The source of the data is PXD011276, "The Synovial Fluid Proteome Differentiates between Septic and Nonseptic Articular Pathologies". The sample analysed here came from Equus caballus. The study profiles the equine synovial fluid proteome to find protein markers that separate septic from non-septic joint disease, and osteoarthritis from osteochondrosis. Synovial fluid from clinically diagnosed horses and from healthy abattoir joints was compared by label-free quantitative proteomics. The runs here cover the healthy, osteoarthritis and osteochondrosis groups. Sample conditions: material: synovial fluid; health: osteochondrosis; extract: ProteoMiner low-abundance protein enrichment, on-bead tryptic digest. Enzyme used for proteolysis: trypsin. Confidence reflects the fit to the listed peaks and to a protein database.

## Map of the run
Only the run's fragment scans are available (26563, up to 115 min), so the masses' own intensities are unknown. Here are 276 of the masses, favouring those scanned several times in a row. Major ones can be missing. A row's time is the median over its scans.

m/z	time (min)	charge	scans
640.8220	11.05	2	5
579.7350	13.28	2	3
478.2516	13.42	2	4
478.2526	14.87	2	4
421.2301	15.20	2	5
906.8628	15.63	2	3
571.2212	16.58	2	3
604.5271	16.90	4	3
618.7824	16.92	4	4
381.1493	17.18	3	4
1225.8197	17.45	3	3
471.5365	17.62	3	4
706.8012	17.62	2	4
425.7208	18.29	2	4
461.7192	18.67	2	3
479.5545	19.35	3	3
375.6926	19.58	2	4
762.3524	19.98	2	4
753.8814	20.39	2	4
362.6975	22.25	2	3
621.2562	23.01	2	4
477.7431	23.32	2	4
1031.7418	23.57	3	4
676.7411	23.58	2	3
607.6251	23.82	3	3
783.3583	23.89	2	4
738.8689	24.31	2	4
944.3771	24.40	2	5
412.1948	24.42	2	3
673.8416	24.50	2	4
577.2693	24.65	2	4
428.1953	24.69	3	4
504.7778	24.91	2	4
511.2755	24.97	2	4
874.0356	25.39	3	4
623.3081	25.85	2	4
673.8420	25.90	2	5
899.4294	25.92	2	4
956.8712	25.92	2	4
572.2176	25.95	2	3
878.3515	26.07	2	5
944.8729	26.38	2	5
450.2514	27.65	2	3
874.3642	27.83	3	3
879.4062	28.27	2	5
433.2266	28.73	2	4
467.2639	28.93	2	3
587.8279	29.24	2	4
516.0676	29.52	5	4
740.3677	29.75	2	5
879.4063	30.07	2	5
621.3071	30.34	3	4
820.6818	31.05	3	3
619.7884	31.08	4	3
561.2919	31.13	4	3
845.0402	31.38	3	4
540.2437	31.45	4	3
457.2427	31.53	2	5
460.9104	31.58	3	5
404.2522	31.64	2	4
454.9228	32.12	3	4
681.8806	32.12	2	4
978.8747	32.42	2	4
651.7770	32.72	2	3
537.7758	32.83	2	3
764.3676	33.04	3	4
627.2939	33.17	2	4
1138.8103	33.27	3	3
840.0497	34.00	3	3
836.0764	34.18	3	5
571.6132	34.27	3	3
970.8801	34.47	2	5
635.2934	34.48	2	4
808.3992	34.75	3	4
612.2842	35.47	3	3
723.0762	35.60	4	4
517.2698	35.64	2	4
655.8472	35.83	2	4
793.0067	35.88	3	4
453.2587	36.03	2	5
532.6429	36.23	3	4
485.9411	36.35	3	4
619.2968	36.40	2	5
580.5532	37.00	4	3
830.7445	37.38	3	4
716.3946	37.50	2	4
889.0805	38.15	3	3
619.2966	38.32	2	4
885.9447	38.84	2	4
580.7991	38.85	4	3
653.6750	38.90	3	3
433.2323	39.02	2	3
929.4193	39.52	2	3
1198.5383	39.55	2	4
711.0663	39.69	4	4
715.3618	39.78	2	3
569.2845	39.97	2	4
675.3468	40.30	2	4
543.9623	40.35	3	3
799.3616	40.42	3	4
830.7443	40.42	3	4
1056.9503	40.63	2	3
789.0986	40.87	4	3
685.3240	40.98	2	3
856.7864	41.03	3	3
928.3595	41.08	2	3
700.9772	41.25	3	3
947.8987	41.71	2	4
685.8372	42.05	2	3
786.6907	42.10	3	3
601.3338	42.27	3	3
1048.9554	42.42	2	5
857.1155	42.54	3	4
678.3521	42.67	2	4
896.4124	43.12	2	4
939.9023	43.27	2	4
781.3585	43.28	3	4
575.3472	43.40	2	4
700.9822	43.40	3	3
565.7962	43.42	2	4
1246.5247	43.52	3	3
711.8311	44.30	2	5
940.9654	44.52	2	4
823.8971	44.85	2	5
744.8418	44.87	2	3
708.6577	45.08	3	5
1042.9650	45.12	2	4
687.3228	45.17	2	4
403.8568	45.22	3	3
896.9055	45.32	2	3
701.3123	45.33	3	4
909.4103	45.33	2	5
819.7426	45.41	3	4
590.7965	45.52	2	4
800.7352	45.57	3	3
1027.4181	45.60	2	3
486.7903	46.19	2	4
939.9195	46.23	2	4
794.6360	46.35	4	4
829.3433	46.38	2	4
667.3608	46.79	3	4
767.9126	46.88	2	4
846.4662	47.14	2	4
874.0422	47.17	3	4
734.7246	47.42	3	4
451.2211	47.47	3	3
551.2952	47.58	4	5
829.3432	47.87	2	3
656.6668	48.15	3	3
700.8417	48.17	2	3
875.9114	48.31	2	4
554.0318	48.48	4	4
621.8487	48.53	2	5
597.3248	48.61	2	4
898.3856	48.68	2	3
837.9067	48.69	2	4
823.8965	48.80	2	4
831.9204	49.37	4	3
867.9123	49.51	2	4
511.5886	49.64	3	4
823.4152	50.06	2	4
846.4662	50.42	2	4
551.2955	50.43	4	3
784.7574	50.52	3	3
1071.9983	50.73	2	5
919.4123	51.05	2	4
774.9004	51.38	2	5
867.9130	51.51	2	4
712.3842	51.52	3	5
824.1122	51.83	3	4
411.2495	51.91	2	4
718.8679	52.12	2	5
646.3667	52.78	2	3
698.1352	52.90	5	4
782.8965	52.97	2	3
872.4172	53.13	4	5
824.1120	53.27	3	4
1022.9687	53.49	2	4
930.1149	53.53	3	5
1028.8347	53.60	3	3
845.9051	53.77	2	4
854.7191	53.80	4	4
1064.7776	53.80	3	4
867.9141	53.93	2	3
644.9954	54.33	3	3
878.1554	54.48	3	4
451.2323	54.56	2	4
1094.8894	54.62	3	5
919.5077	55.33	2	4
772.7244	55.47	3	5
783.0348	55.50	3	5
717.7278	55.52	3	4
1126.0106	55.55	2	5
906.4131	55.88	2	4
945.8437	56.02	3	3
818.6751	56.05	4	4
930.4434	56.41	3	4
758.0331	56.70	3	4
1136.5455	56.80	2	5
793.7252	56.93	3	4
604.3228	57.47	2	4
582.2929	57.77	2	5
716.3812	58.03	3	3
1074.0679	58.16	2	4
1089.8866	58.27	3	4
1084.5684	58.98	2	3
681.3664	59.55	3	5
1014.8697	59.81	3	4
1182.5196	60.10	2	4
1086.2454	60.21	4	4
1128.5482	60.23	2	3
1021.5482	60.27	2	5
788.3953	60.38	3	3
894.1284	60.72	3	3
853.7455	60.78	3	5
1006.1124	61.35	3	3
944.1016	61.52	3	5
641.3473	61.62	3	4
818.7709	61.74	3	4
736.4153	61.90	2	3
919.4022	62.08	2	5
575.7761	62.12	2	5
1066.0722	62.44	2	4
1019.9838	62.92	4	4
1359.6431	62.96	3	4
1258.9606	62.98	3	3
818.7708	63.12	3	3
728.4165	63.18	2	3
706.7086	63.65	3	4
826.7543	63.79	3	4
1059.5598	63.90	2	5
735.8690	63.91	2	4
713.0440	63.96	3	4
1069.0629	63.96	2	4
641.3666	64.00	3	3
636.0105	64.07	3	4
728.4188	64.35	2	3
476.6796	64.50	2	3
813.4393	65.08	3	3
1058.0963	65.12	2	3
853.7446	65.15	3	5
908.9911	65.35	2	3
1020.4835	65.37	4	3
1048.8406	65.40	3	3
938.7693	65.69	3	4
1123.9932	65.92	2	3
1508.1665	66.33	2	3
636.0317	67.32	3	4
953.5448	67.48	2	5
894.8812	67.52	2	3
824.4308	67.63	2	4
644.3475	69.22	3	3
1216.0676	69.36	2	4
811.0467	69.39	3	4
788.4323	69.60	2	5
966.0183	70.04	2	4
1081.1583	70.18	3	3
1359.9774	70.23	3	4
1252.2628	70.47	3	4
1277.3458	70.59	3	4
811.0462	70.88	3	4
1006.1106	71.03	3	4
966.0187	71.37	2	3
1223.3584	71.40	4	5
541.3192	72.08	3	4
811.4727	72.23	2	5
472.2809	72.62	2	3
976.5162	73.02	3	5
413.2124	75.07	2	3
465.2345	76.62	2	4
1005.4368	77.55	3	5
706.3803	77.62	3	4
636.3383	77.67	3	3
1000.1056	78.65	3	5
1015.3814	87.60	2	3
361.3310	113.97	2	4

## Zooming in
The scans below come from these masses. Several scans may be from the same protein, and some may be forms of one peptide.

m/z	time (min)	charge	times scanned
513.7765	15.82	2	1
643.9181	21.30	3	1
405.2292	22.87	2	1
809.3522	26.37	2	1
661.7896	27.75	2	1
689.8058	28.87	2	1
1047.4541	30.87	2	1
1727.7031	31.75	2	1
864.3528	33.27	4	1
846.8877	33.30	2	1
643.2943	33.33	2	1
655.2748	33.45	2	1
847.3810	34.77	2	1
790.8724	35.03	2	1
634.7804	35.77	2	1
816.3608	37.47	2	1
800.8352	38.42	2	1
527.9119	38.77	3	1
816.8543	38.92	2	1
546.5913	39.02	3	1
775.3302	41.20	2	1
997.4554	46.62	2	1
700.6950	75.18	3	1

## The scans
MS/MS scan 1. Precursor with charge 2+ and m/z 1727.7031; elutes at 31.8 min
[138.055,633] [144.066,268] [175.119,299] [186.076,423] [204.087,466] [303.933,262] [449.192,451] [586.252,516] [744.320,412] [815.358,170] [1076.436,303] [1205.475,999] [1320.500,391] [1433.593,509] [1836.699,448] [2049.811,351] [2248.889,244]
Rank 1: IQC(cam)ATGYEQSEHNVC(cam)QDIDEC(cam)TAGTHNC(cam)R with an M+1 precursor
P(correct): 0.85
Runners-up: nothing close
Source protein: EGF-containing fibulin-like extracellular matrix protein 1 (EFEMP1, F6PVG3)
Assigned peaks: 175.12: y1; 449.19: y3; 586.25: y4; 744.32: y6; 815.36: y7; 1076.44: y9; 1205.48: y10; 1320.50: y11; 1433.59: y12; 1836.70: y15; 2049.81: y17

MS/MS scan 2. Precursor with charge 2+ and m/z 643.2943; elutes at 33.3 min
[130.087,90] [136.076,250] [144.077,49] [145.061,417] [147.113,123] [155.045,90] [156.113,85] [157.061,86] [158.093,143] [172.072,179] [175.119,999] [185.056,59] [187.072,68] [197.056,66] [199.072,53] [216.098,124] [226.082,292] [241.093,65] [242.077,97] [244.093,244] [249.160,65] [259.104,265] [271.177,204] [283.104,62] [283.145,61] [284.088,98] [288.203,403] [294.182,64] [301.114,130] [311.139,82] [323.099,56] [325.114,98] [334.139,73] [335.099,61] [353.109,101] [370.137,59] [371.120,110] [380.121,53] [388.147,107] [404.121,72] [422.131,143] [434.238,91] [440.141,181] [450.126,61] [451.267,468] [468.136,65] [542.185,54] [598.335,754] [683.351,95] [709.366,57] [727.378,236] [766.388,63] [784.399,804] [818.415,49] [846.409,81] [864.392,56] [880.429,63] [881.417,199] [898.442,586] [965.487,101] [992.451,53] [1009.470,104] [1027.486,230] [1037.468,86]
Rank 1: SGNENGEFYLR
P(correct): 0.99
Runners-up: nothing close
Source protein: EGF-containing fibulin-like extracellular matrix protein 1 (EFEMP1, F6PVG3)
Assigned peaks: 136.08: imm. Y; 144.08: int. GN-CO; 145.06: b2; 158.09: y1-NH3; 172.07: int. GN; 175.12: y1; 187.07: int. GE; 216.10: int. NE-CO; 226.08: int. NE-H2O; 241.09: b3-H2O; 242.08: b3-NH3; 244.09: int. NE; 259.10: b3; 271.18: y2-NH3; 283.10: int. GNE-H2O; 283.15: int. FY-CO; 288.20: y2; 301.11: int. GNE; 311.14: int. FY; 334.14: int. GEF; 370.14: b4-H2O; 371.12: b4-NH3; 388.15: b4; 434.24: y3-NH3; 451.27: y3; 542.19: b6-NH3; 598.34: y4; 709.37: y5-H2O; 727.38: y5; 766.39: y6-H2O; 784.40: y6; 880.43: y7-H2O; 881.42: y7-NH3; 898.44: y7; 1009.47: y8-H2O; 1027.49: y8

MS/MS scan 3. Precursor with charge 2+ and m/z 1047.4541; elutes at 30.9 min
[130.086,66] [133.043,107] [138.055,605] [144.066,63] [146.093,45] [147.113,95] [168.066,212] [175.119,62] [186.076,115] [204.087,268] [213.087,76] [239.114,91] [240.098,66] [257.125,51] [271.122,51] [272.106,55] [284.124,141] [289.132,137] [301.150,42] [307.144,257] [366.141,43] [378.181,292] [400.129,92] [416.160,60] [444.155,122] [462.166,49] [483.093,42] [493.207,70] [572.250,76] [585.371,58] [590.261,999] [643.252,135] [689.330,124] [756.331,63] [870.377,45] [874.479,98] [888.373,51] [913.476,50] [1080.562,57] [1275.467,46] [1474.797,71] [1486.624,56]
Rank 1: QQC(cam)KDIDEC(cam)DIVPDAC(cam)K
P(correct): 0.99
Runners-up: nothing close
Source protein: EGF-containing fibulin-like extracellular matrix protein 1 (EFEMP1, F6PVG3)
Assigned peaks: 130.09: y1-NH3; 133.04: imm. C(cam); 147.11: y1; 213.09: int. PD; 239.11: b2-H2O; 240.10: b2-NH3; 257.13: b2; 284.12: int. PDA; 289.13: y2-H2O; 307.14: y2; 378.18: y3; 400.13: b3-NH3; 444.16: int. PDAC(cam); 493.21: y4; 572.25: y5-H2O; 590.26: y5; 643.25: b5-NH3; 689.33: y6; 756.33: b6-NH3; 870.38: b7-H2O; 1275.47: b10-NH3; 1486.62: b12-H2O

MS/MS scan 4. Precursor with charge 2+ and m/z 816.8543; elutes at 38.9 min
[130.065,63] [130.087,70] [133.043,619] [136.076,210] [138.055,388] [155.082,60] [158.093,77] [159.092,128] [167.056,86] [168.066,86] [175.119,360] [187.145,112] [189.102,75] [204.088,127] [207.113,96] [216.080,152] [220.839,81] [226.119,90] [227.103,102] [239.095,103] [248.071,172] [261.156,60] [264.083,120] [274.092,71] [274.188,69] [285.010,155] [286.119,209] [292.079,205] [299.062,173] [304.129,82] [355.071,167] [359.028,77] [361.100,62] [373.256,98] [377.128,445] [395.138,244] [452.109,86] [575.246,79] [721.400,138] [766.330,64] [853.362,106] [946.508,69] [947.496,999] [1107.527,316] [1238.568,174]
Rank 1: FSC(cam)MC(cam)PQ(deam)GYQVVR
P(correct): 0.95
Runners-up: nothing close
Source protein: EGF-containing fibulin-like extracellular matrix protein 1 (EFEMP1, F6PVG3)
Assigned peaks: 133.04: imm. C(cam); 136.08: imm. Y; 158.09: y1-NH3; 175.12: y1; 207.11: a2; 227.10: int. PQ(deam); 248.07: int. SC(cam); 264.08: int. C(cam)M-CO; 274.19: y2; 292.08: int. C(cam)M; 373.26: y3; 377.13: b3-H2O; 395.14: b3; 452.11: int. C(cam)MC(cam); 575.25: int. PQ(deam)GYQ; 721.40: y6; 947.50: y8; 1107.53: y9; 1238.57: y10

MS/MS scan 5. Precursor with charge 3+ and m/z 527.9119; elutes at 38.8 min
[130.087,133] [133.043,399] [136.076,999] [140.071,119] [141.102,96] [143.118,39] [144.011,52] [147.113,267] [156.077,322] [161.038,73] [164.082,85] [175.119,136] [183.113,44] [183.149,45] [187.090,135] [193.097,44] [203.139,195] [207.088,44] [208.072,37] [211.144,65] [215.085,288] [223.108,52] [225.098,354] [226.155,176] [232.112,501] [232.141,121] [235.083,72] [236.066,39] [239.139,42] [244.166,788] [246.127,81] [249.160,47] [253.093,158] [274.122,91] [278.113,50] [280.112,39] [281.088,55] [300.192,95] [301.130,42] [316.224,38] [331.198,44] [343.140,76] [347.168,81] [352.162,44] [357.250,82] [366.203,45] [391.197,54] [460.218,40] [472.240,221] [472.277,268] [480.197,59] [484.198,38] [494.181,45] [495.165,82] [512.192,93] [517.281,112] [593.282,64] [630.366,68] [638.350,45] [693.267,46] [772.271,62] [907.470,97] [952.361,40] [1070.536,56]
Rank 1: C(cam)VN(deam)HYGGYLC(cam)LPK
P(correct): 0.95
Runners-up: nothing close
Source protein: EGF-containing fibulin-like extracellular matrix protein 1 (EFEMP1, F6PVG3)
Assigned peaks: 130.09: y1-NH3; 133.04: a1; 136.08: imm. Y; 147.11: y1; 183.15: int. LP-CO; 211.14: int. LP; 225.10: int. N(deam)H-CO; 226.16: y2-H2O; 232.11: a2; 244.17: y2; 246.13: int. LC(cam)-CO; 253.09: int. N(deam)H; 274.12: int. LC(cam); 278.11: int. YGG; 301.13: int. HY; 352.16: int. VN(deam)H; 357.25: y3; 391.20: int. GGYL; 484.20: a4; 494.18: b4-H2O; 495.17: b4-NH3; 512.19: b4; 517.28: y4; 630.37: y5; 772.27: b7-NH3; 907.47: y8; 952.36: b8; 1070.54: y9

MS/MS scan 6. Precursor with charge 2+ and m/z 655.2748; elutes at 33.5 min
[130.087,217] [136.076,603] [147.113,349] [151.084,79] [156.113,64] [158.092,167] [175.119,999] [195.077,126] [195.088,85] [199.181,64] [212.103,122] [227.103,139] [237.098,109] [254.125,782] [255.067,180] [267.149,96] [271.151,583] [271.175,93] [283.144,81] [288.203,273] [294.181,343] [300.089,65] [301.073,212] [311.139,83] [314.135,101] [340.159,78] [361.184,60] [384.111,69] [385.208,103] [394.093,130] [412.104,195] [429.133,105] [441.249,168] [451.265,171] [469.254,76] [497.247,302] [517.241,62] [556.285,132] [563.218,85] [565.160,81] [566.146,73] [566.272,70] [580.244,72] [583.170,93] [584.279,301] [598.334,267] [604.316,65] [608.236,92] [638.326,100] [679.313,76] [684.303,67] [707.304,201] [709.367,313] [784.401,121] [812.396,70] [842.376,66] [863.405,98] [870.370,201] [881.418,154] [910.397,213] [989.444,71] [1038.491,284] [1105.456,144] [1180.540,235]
Relative to scan 2, the neutral mass is about 23.96 Da heavier. The peaks in common include scan 2's y1, y2, y3, y4 and y6. Moved by the same mass: that scan's b4 to 412.10.
Rank 1: SGNENGEFYLR + an aluminium ion in place of three protons (+23.958 Da) (site open)
P(correct): 0.90
Runners-up: nothing close
Source protein: EGF-containing fibulin-like extracellular matrix protein 1 (EFEMP1, F6PVG3)
Assigned peaks: 136.08: imm. Y; 158.09: y1-NH3; 175.12: y1; 271.18: y2-NH3; 288.20: y2; 384.11: a4; 394.09: b4-H2O; 412.10: b4; 451.27: y3; 565.16: b6-H2O; 566.15: b6-NH3; 583.17: b6; 598.33: y4; 709.37: y5-H2O; 784.40: y6; 881.42: y7-NH3

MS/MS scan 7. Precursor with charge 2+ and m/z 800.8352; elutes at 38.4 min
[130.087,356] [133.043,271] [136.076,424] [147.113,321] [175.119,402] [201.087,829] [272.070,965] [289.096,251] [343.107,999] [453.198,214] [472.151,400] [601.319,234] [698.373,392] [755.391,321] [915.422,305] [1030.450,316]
Rank 1: C(cam)Q(-nh3)AEVDC(cam)GPPEEVK
P(correct): 0.65
Runners-up: nothing close
Source protein: Sushi, nidogen and EGF-like domain-containing protein 1 (SNED1, F6RXB8), if the peptide is right
Assigned peaks: 130.09: y1-NH3; 133.04: a1; 147.11: y1; 201.09: int. AE; 272.07: b2; 343.11: b3; 453.20: int. PPEE; 472.15: b4; 601.32: y5; 698.37: y6; 755.39: y7; 915.42: y8; 1030.45: y9

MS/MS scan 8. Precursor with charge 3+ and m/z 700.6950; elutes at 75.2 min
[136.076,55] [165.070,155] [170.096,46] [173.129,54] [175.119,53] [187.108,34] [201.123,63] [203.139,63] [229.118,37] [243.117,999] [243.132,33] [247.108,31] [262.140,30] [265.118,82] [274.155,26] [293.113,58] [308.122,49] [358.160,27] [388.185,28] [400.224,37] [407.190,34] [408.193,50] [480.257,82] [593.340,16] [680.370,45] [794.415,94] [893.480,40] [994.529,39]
Rank 1: EYIVDLEMLTVNSLGTFR
P(correct): 0.90
Runners-up: nothing close
Source protein: EGF-containing fibulin-like extracellular matrix protein 1 (EFEMP1, F6PVG3)
Assigned peaks: 136.08: imm. Y; 175.12: y1; 265.12: a2; 293.11: b2; 358.16: int. DLE; 388.19: b3-H2O; 480.26: y4; 593.34: y5; 680.37: y6; 794.42: y7; 893.48: y8; 994.53: y9

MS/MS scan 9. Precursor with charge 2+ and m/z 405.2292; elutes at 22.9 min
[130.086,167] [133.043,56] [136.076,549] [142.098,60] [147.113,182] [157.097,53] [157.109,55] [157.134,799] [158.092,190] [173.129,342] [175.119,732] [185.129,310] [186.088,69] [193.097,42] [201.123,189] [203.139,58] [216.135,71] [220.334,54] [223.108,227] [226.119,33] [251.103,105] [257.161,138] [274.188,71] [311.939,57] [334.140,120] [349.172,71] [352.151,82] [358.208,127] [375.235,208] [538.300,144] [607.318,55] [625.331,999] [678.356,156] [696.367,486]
Rank 1: LASYTVR
P(correct): 0.99
Runners-up: nothing close
Source protein: Sushi, nidogen and EGF-like domain-containing protein 1 (SNED1, F6RXB8)
Assigned peaks: 136.08: imm. Y; 157.11: y1-H2O; 157.13: a2; 158.09: y1-NH3; 173.13: int. TV-CO; 175.12: y1; 185.13: b2; 201.12: int. TV; 223.11: int. SY-CO; 251.10: int. SY; 257.16: y2-NH3; 274.19: y2; 334.14: int. SYT-H2O; 352.15: int. SYT; 358.21: y3-NH3; 375.24: y3; 538.30: y4; 607.32: y5-H2O; 625.33: y5; 678.36: y6-H2O; 696.37: y6

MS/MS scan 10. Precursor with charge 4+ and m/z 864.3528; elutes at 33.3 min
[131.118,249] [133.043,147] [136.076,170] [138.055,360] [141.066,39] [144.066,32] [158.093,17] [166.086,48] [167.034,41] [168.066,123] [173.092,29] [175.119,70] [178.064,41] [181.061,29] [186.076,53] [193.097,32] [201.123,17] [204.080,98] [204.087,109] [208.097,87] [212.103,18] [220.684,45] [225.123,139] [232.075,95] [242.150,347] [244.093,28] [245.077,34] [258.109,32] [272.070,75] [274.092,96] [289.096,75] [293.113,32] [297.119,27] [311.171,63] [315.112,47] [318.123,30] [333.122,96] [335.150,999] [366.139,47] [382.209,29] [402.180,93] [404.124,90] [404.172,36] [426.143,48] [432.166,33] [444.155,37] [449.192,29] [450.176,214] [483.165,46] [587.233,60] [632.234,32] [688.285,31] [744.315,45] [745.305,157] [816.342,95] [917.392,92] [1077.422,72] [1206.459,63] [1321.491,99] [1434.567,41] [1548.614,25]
Rank 1: IQC(cam)ATGYEQSEHNVC(cam)QDIDEC(cam)TAGTHN(deam)C(cam)R
P(correct): 0.98
Runners-up: nothing close
Source protein: EGF-containing fibulin-like extracellular matrix protein 1 (EFEMP1, F6PVG3)
Assigned peaks: 133.04: imm. C(cam); 136.08: imm. Y; 158.09: y1-NH3; 173.09: int. AT; 175.12: y1; 204.08: int. C(cam)A-CO; 225.12: b2-NH3; 232.08: int. C(cam)A; 242.15: b2; 244.09: int. QD; 245.08: int. DE; 258.11: int. EQ; 289.10: int. QC(cam); 293.11: int. YE; 315.11: int. C(cam)AT-H2O; 318.12: y2-NH3; 333.12: int. C(cam)AT; 335.15: y2; 402.18: b3; 404.12: int. C(cam)QD; 432.17: y3-H2O; 450.18: y3; 587.23: y4; 688.29: y5; 745.31: y6; 816.34: y7; 917.39: y8; 1077.42: y9; 1206.46: y10; 1321.49: y11; 1434.57: y12

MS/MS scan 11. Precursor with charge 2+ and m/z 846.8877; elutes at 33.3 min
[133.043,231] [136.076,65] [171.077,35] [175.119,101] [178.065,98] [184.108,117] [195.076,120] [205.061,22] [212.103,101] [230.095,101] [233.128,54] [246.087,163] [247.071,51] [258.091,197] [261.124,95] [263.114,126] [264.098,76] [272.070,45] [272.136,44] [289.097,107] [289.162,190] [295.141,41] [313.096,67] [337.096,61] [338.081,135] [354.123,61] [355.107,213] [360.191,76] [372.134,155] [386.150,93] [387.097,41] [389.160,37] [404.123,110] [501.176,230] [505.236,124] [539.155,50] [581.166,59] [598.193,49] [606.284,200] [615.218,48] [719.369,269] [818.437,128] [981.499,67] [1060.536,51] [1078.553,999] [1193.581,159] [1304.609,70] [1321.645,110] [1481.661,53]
Rank 1: NPC(cam)QDPYVLTSENR
P(correct): 0.99
Runners-up: nothing close
Source protein: EGF-containing fibulin-like extracellular matrix protein 1 (EFEMP1, F6PVG3)
Assigned peaks: 133.04: imm. C(cam); 136.08: imm. Y; 175.12: y1; 184.11: a2; 195.08: b2-NH3; 212.10: b2; 230.10: int. PC(cam)-CO; 233.13: int. PY-CO; 258.09: int. PC(cam); 261.12: int. PY; 272.14: y2-NH3; 289.10: int. C(cam)Q; 289.16: y2; 354.12: b3-H2O; 355.11: b3-NH3; 360.19: int. PYV; 372.13: b3; 386.15: int. PC(cam)Q; 404.12: int. C(cam)QD; 501.18: int. PC(cam)QD; 505.24: y4; 598.19: b5-NH3; 606.28: y5; 615.22: b5; 719.37: y6; 818.44: y7; 981.50: y8; 1060.54: y9-H2O; 1078.55: y9; 1193.58: y10; 1304.61: y11-NH3; 1321.65: y11; 1481.66: y12

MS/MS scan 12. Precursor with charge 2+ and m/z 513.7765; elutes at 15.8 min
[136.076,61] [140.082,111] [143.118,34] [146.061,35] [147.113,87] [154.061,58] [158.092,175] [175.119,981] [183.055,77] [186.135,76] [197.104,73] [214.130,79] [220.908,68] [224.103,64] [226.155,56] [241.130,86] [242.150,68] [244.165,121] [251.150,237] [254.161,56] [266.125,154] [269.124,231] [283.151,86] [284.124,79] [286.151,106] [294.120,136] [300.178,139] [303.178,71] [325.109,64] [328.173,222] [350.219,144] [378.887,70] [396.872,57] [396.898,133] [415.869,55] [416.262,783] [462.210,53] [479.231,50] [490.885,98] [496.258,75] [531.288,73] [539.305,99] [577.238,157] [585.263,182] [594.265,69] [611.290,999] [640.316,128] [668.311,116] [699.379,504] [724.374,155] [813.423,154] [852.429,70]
Rank 1: (cam)-RNPADLQR
P(correct): 0.90
Runners-up: nothing close
Source protein: EGF-containing fibulin-like extracellular matrix protein 1 (EFEMP1, F6PVG3)
Assigned peaks: 158.09: y1-NH3; 175.12: y1; 186.14: a1; 214.13: b1; 242.15: int. LQ; 284.12: int. PAD; 286.15: y2-NH3; 300.18: a2; 303.18: y2; 328.17: b2; 416.26: y3; 479.23: b4-NH3; 496.26: b4; 531.29: y4; 594.27: b5-NH3; 611.29: b5; 699.38: y6; 724.37: b6; 813.42: y7; 852.43: b7

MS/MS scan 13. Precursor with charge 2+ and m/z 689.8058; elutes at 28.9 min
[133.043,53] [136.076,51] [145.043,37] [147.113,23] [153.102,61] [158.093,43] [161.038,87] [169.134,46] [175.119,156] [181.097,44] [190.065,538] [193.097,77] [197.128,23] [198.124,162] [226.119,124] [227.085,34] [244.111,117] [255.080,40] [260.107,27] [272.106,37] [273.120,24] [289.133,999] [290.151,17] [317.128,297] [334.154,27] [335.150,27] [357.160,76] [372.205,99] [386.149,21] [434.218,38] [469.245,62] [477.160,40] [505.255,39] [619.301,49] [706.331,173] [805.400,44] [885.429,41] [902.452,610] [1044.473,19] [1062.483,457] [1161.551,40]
Rank 1: (cam)-C(cam)VC(cam)PVSNAVC(cam)R
P(correct): 0.70
Runners-up: nothing close
Source protein: EGF-containing fibulin-like extracellular matrix protein 1 (EFEMP1, F6PVG3), if the peptide is right
Assigned peaks: 133.04: imm. C(cam); 158.09: y1-NH3; 169.13: int. PV-CO; 175.12: y1; 190.07: a1; 197.13: int. PV; 260.11: int. VC(cam); 273.12: int. SNA; 289.13: a2; 317.13: b2; 335.15: y2; 357.16: int. VC(cam)P; 434.22: y3; 477.16: b3; 505.26: y4; 619.30: y5; 706.33: y6; 805.40: y7; 885.43: y8-NH3; 902.45: y8; 1062.48: y9; 1161.55: y10

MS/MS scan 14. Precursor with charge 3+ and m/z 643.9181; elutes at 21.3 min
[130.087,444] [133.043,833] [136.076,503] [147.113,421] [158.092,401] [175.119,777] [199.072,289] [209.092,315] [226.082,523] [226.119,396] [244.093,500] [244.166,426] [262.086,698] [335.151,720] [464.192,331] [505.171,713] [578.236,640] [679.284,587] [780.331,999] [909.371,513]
Rank 1: TC(cam)QDINEC(cam)ETTNEC(cam)R
P(correct): 0.99
Runners-up: nothing close
Source protein: EGF-containing fibulin-like extracellular matrix protein 1 (EFEMP1, F6PVG3)
Assigned peaks: 133.04: imm. C(cam); 158.09: y1-NH3; 175.12: y1; 244.09: int. QD; 262.09: b2; 335.15: y2; 464.19: y3; 505.17: b4; 578.24: y4; 679.28: y5; 780.33: y6; 909.37: y7

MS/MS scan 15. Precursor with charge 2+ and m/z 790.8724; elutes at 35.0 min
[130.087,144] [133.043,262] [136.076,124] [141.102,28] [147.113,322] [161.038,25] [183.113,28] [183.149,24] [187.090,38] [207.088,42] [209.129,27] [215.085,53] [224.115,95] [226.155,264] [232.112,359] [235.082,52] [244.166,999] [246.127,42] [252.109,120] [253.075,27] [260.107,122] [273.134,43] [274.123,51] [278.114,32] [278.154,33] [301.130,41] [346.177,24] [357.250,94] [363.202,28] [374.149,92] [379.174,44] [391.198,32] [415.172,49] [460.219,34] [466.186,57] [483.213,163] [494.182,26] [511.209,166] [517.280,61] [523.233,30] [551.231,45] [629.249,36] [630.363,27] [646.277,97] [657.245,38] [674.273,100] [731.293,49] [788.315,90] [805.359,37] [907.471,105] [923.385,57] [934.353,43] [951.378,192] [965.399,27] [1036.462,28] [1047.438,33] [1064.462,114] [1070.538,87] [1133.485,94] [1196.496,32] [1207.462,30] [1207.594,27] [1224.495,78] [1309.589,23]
Against scan 5, the neutral mass is about 0.98 Da lighter. The peaks in common include that scan's y1, y2, y3, y4, y5, y8 and y9. Moved by the same mass: scan 5's b4 to 511.21, b8 to 951.38.
Rank 1: C(cam)VNHYGGYLC(cam)LPK
P(correct): 0.99
Runners-up: nothing close
Source protein: EGF-containing fibulin-like extracellular matrix protein 1 (EFEMP1, F6PVG3)
Assigned peaks: 130.09: y1-NH3; 133.04: a1; 136.08: imm. Y; 147.11: y1; 224.12: int. NH-CO; 226.16: y2-H2O; 232.11: a2; 244.17: y2; 246.13: int. LC(cam)-CO; 252.11: int. NH; 260.11: b2; 273.13: int. HY-CO; 274.12: int. LC(cam); 278.11: int. YGG; 301.13: int. HY; 357.25: y3; 374.15: b3; 391.20: int. GGYL; 415.17: int. NHY; 483.21: a4; 494.18: b4-NH3; 511.21: b4; 517.28: y4; 630.36: y5; 646.28: a5; 657.25: b5-NH3; 674.27: b5; 731.29: b6; 788.32: b7; 907.47: y8; 923.39: a8; 934.35: b8-NH3; 951.38: b8; 1036.46: a9; 1047.44: b9-NH3; 1064.46: b9; 1070.54: y9; 1196.50: a10; 1207.46: b10-NH3; 1207.59: y10; 1224.50: b10

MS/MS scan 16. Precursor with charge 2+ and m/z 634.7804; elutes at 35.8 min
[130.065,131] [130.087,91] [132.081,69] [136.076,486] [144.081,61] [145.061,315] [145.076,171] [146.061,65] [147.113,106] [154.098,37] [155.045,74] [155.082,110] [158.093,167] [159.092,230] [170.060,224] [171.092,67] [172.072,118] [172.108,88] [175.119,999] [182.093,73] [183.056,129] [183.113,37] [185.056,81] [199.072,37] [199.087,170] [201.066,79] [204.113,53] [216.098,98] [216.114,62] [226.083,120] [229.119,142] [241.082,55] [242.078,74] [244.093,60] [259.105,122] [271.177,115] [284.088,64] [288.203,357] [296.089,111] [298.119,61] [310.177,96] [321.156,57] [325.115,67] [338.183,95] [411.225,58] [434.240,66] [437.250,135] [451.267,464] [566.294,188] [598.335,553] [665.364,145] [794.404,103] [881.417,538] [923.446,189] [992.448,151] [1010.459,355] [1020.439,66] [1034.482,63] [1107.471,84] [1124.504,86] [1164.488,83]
Relative to scan 2, the neutral mass is about 17.03 Da lighter. Recurring here: that scan's b2, b3, y1, y2, y3 and y4. Shifted by that mass: scan 2's y7 to 881.42, y8 to 1010.46.
Rank 1: SGNEN(-nh3)GEFYLR
P(correct): 0.70
Runners-up: nothing close
Source protein: EGF-containing fibulin-like extracellular matrix protein 1 (EFEMP1, F6PVG3), if the peptide is right
Assigned peaks: 136.08: imm. Y; 145.06: b2; 155.05: int. N(-nh3)G; 158.09: y1-NH3; 172.07: int. GN; 175.12: y1; 216.10: int. NE-CO; 226.08: int. NE-H2O; 242.08: b3-NH3; 244.09: int. NE; 259.11: b3; 271.18: y2-NH3; 284.09: int. EN(-nh3)G; 288.20: y2; 434.24: y3-NH3; 451.27: y3; 598.34: y4; 881.42: y7; 992.45: y8-H2O; 1010.46: y8; 1107.47: y9-NH3; 1124.50: y9; 1164.49: y10-NH3

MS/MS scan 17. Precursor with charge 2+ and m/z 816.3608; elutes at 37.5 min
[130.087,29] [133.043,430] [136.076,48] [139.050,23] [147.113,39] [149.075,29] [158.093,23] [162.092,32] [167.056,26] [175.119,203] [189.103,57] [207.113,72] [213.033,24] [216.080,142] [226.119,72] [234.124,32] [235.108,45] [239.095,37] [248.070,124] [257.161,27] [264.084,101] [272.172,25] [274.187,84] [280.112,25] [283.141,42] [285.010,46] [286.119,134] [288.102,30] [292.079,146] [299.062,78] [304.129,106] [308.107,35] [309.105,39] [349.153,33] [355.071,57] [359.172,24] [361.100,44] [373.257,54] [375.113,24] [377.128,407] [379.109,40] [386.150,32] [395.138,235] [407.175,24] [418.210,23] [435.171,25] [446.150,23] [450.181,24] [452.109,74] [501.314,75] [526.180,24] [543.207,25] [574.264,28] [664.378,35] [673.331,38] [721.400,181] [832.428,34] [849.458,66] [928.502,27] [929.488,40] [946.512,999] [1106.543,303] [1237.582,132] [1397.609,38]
Relative to scan 4, the neutral mass is about 0.99 Da lighter. Recurring here: scan 4's b3, y1, y2, y3 and y6. Moved by the same mass: scan 4's y8 to 946.51, y9 to 1106.54, y10 to 1237.58.
Rank 1: FSC(cam)MC(cam)PQGYQVVR
P(correct): 0.99
Runners-up: nothing close
Source protein: EGF-containing fibulin-like extracellular matrix protein 1 (EFEMP1, F6PVG3)
Assigned peaks: 133.04: imm. C(cam); 136.08: imm. Y; 158.09: y1-NH3; 175.12: y1; 207.11: a2; 226.12: int. PQ; 235.11: b2; 248.07: int. SC(cam); 257.16: y2-NH3; 264.08: int. C(cam)M-CO; 274.19: y2; 283.14: int. PQG; 292.08: int. C(cam)M; 349.15: int. QGY; 361.10: int. SC(cam)M-H2O; 373.26: y3; 377.13: b3-H2O; 379.11: int. SC(cam)M; 386.15: int. C(cam)PQ; 395.14: b3; 452.11: int. C(cam)MC(cam); 501.31: y4; 526.18: b4; 574.26: int. PQGYQ; 664.38: y5; 673.33: int. PQGYQV; 721.40: y6; 832.43: y7-NH3; 849.46: y7; 929.49: y8-NH3; 946.51: y8; 1106.54: y9; 1237.58: y10; 1397.61: y11

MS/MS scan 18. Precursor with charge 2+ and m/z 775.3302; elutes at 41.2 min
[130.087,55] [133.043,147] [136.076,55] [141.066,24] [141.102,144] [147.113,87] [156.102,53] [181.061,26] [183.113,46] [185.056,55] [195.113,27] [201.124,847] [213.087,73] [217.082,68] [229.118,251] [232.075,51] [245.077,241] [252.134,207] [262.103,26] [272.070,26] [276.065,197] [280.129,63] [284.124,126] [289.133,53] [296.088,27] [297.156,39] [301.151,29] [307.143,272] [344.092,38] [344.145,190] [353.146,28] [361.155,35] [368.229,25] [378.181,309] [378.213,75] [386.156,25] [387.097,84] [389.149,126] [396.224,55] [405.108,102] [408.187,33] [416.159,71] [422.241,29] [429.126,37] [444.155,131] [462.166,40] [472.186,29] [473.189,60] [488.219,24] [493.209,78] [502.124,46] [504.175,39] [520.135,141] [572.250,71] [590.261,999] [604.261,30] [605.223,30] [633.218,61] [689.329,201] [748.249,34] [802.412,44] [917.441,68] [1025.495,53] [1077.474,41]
Compared with scan 3, the neutral mass is about 544.25 Da lighter. Recurring here: scan 3's y1, y2, y3, y4, y5 and y6.
Rank 1: DIDEC(cam)DIVPDAC(cam)K
P(correct): 0.99
Runners-up: nothing close
Source protein: EGF-containing fibulin-like extracellular matrix protein 1 (EFEMP1, F6PVG3)
Assigned peaks: 130.09: y1-NH3; 133.04: imm. C(cam); 147.11: y1; 201.12: a2; 213.09: int. PD; 217.08: int. DE-CO; 229.12: b2; 232.08: int. AC(cam); 245.08: int. DE; 276.07: int. C(cam)D; 284.12: int. PDA; 289.13: y2-H2O; 307.14: y2; 344.15: b3; 361.16: y3-NH3; 378.18: y3; 387.10: int. DEC(cam)-H2O; 389.15: int. C(cam)DI; 405.11: int. DEC(cam); 444.16: int. PDAC(cam); 473.19: b4; 488.22: int. C(cam)DIV; 493.21: y4; 520.14: int. DEC(cam)D; 572.25: y5-H2O; 590.26: y5; 605.22: a5; 633.22: b5; 689.33: y6; 748.25: b6; 802.41: y7; 917.44: y8; 1077.47: y9

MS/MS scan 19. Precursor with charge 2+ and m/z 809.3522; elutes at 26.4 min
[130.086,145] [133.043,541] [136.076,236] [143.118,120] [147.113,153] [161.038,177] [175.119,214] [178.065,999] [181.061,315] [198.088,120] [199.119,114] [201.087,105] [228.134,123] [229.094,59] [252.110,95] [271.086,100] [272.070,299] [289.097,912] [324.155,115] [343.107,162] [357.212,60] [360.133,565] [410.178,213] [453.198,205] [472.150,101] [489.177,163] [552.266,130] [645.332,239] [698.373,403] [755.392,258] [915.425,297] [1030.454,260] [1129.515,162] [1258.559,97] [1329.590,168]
Rank 1: C(cam)QAEVDC(cam)GPPEEVK
P(correct): 0.99
Runners-up: nothing close
Source protein: Sushi, nidogen and EGF-like domain-containing protein 1 (SNED1, F6RXB8)
Assigned peaks: 130.09: y1-NH3; 133.04: a1; 147.11: y1; 201.09: int. AE; 271.09: b2-H2O; 272.07: b2-NH3; 289.10: b2; 324.16: int. PPE; 343.11: b3-NH3; 357.21: y3-H2O; 360.13: b3; 453.20: int. PPEE; 472.15: b4-NH3; 489.18: b4; 552.27: int. PPEEV; 698.37: y6; 755.39: y7; 915.43: y8; 1030.45: y9; 1129.52: y10; 1258.56: y11; 1329.59: y12

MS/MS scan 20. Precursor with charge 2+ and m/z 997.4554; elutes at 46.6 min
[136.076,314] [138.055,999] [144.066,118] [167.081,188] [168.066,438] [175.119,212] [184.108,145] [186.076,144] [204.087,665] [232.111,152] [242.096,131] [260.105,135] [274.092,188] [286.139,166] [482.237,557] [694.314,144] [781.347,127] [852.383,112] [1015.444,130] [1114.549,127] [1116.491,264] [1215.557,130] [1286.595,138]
Rank 1: QMLDGYAVTYASPDGSYR
P(correct): 0.99
Runners-up: nothing close
Source protein: Sushi, nidogen and EGF-like domain-containing protein 1 (SNED1, F6RXB8)
Assigned peaks: 136.08: imm. Y; 175.12: y1; 232.11: a2; 242.10: b2-H2O; 260.11: b2; 286.14: int. LDG; 482.24: y4; 694.31: y6; 781.35: y7; 852.38: y8; 1015.44: y9; 1116.49: y10; 1215.56: y11; 1286.60: y12

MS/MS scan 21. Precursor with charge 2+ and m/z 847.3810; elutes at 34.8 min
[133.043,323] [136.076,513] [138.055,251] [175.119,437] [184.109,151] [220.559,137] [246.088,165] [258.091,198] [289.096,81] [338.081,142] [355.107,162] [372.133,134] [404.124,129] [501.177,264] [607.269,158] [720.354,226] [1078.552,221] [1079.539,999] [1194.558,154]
Compared with scan 11, the neutral mass is about 0.99 Da heavier. The peaks in common include that scan's b3 and y1. Shifted by that mass: that scan's y5 to 607.27, y6 to 720.35, y9 to 1079.54, y10 to 1194.56.
Rank 1: NPC(cam)QDPYVLTSEN(deam)R
P(correct): 0.90
Runners-up: nothing close
Source protein: EGF-containing fibulin-like extracellular matrix protein 1 (EFEMP1, F6PVG3)
Assigned peaks: 133.04: imm. C(cam); 136.08: imm. Y; 175.12: y1; 184.11: a2; 258.09: int. PC(cam); 289.10: int. C(cam)Q; 355.11: b3-NH3; 372.13: b3; 404.12: int. C(cam)QD; 501.18: int. PC(cam)QD; 607.27: y5; 720.35: y6; 1079.54: y9; 1194.56: y10

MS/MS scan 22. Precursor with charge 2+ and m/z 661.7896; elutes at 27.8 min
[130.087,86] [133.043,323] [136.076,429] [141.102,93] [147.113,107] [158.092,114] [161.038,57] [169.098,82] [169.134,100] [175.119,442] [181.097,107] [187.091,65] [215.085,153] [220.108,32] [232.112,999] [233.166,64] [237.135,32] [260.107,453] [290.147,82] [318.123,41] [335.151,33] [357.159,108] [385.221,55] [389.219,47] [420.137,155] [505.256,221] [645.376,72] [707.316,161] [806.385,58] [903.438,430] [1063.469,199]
Rank 1: C(cam)VC(cam)PVSN(deam)AVC(cam)R
P(correct): 0.98
Runners-up: nothing close
Source protein: EGF-containing fibulin-like extracellular matrix protein 1 (EFEMP1, F6PVG3)
Assigned peaks: 133.04: a1; 158.09: y1-NH3; 175.12: y1; 232.11: a2; 260.11: b2; 318.12: y2-NH3; 335.15: y2; 357.16: int. VC(cam)P; 420.14: b3; 505.26: y4; 707.32: y6; 806.39: y7; 903.44: y8; 1063.47: y9

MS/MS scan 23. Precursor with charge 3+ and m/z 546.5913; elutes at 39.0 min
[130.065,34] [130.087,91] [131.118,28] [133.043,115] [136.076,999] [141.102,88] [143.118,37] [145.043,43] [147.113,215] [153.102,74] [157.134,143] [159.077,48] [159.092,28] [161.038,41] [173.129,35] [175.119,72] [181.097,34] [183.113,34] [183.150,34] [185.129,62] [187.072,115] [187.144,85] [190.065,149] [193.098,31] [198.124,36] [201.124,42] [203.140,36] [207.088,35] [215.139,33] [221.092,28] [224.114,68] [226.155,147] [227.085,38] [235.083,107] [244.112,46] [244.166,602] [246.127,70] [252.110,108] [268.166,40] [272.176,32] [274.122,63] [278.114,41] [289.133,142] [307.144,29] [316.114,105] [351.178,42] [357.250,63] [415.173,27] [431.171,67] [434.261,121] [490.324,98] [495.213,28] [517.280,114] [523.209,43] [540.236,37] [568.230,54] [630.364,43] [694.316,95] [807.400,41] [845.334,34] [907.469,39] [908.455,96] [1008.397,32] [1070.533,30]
Compared with scan 15, the neutral mass is about 57.02 Da heavier. Shared peaks include that scan's y1, y2, y3, y4, y5, y8 and y9. Shifted by that mass: that scan's b3 to 431.17, b4 to 568.23, b7 to 845.33, b8 to 1008.40.
Rank 1: (cam)-C(cam)VNHYGGYLC(cam)LPK
P(correct): 0.65
Runners-up: nothing close
Source protein: EGF-containing fibulin-like extracellular matrix protein 1 (EFEMP1, F6PVG3), if the peptide is right
Assigned peaks: 130.09: y1-NH3; 133.04: imm. C(cam); 136.08: imm. Y; 147.11: y1; 190.07: a1; 193.10: int. YG-CO; 221.09: int. YG; 224.11: int. NH-CO; 226.16: y2-H2O; 244.17: y2; 246.13: int. LC(cam)-CO; 252.11: int. NH; 274.12: int. LC(cam); 278.11: int. YGG; 289.13: a2; 351.18: int. VNH; 357.25: y3; 415.17: int. NHY; 431.17: b3; 517.28: y4; 540.24: a4; 568.23: b4; 630.36: y5; 845.33: b7; 907.47: y8; 1008.40: b8; 1070.53: y9

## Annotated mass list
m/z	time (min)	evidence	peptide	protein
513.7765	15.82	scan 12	(cam)-RNPADLQR	EFEMP1
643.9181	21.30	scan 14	TC(cam)QDINEC(cam)ETTNEC(cam)R	EFEMP1
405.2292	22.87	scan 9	LASYTVR	SNED1
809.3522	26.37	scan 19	C(cam)QAEVDC(cam)GPPEEVK	SNED1
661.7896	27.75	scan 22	C(cam)VC(cam)PVSN(deam)AVC(cam)R	EFEMP1
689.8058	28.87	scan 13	(cam)-C(cam)VC(cam)PVSNAVC(cam)R (uncertain)	EFEMP1, if the peptide is right
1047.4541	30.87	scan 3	QQC(cam)KDIDEC(cam)DIVPDAC(cam)K	EFEMP1
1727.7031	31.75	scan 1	IQC(cam)ATGYEQSEHNVC(cam)QDIDEC(cam)TAGTHNC(cam)R with an M+1 precursor	EFEMP1
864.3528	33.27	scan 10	IQC(cam)ATGYEQSEHNVC(cam)QDIDEC(cam)TAGTHN(deam)C(cam)R	EFEMP1
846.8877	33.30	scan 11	NPC(cam)QDPYVLTSENR	EFEMP1
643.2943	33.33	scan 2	SGNENGEFYLR	EFEMP1
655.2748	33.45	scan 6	SGNENGEFYLR and an aluminium ion in place of three protons (+23.958 Da), position not fixed by the fragments	EFEMP1
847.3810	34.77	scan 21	NPC(cam)QDPYVLTSEN(deam)R	EFEMP1
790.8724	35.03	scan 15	C(cam)VNHYGGYLC(cam)LPK	EFEMP1
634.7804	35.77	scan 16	SGNEN(-nh3)GEFYLR (uncertain)	EFEMP1, if the peptide is right
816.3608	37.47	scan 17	FSC(cam)MC(cam)PQGYQVVR	EFEMP1
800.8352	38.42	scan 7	C(cam)Q(-nh3)AEVDC(cam)GPPEEVK (uncertain)	SNED1, if the peptide is right
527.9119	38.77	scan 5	C(cam)VN(deam)HYGGYLC(cam)LPK	EFEMP1
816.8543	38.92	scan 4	FSC(cam)MC(cam)PQ(deam)GYQVVR	EFEMP1
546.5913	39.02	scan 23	(cam)-C(cam)VNHYGGYLC(cam)LPK (uncertain)	EFEMP1, if the peptide is right
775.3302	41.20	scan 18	DIDEC(cam)DIVPDAC(cam)K	EFEMP1
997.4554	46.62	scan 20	QMLDGYAVTYASPDGSYR	SNED1
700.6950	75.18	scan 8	EYIVDLEMLTVNSLGTFR	EFEMP1

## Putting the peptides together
- Scans 1, 2, 3, 4, 5, 6, 8, 10, 11, 12, 14, 15, 17, 18, 21 and 22: 11 peptides of EGF-containing fibulin-like extracellular matrix protein 1 (EFEMP1, F6PVG3). These scans cover residues 156-172, 177-189, 262-269, 278-306, 437-449, 452-466, 484-508, 551-561 and 581-598 of its 614 residues. Scans 13, 16 and 23 may belong here too.
- Scans 9, 19 and 20: 3 peptides of Sushi, nidogen and EGF-like domain-containing protein 1 (SNED1, F6RXB8). These scans cover residues 699-712, 943-960 and 1163-1169 of its 1421 residues. Scan 7 may belong here too.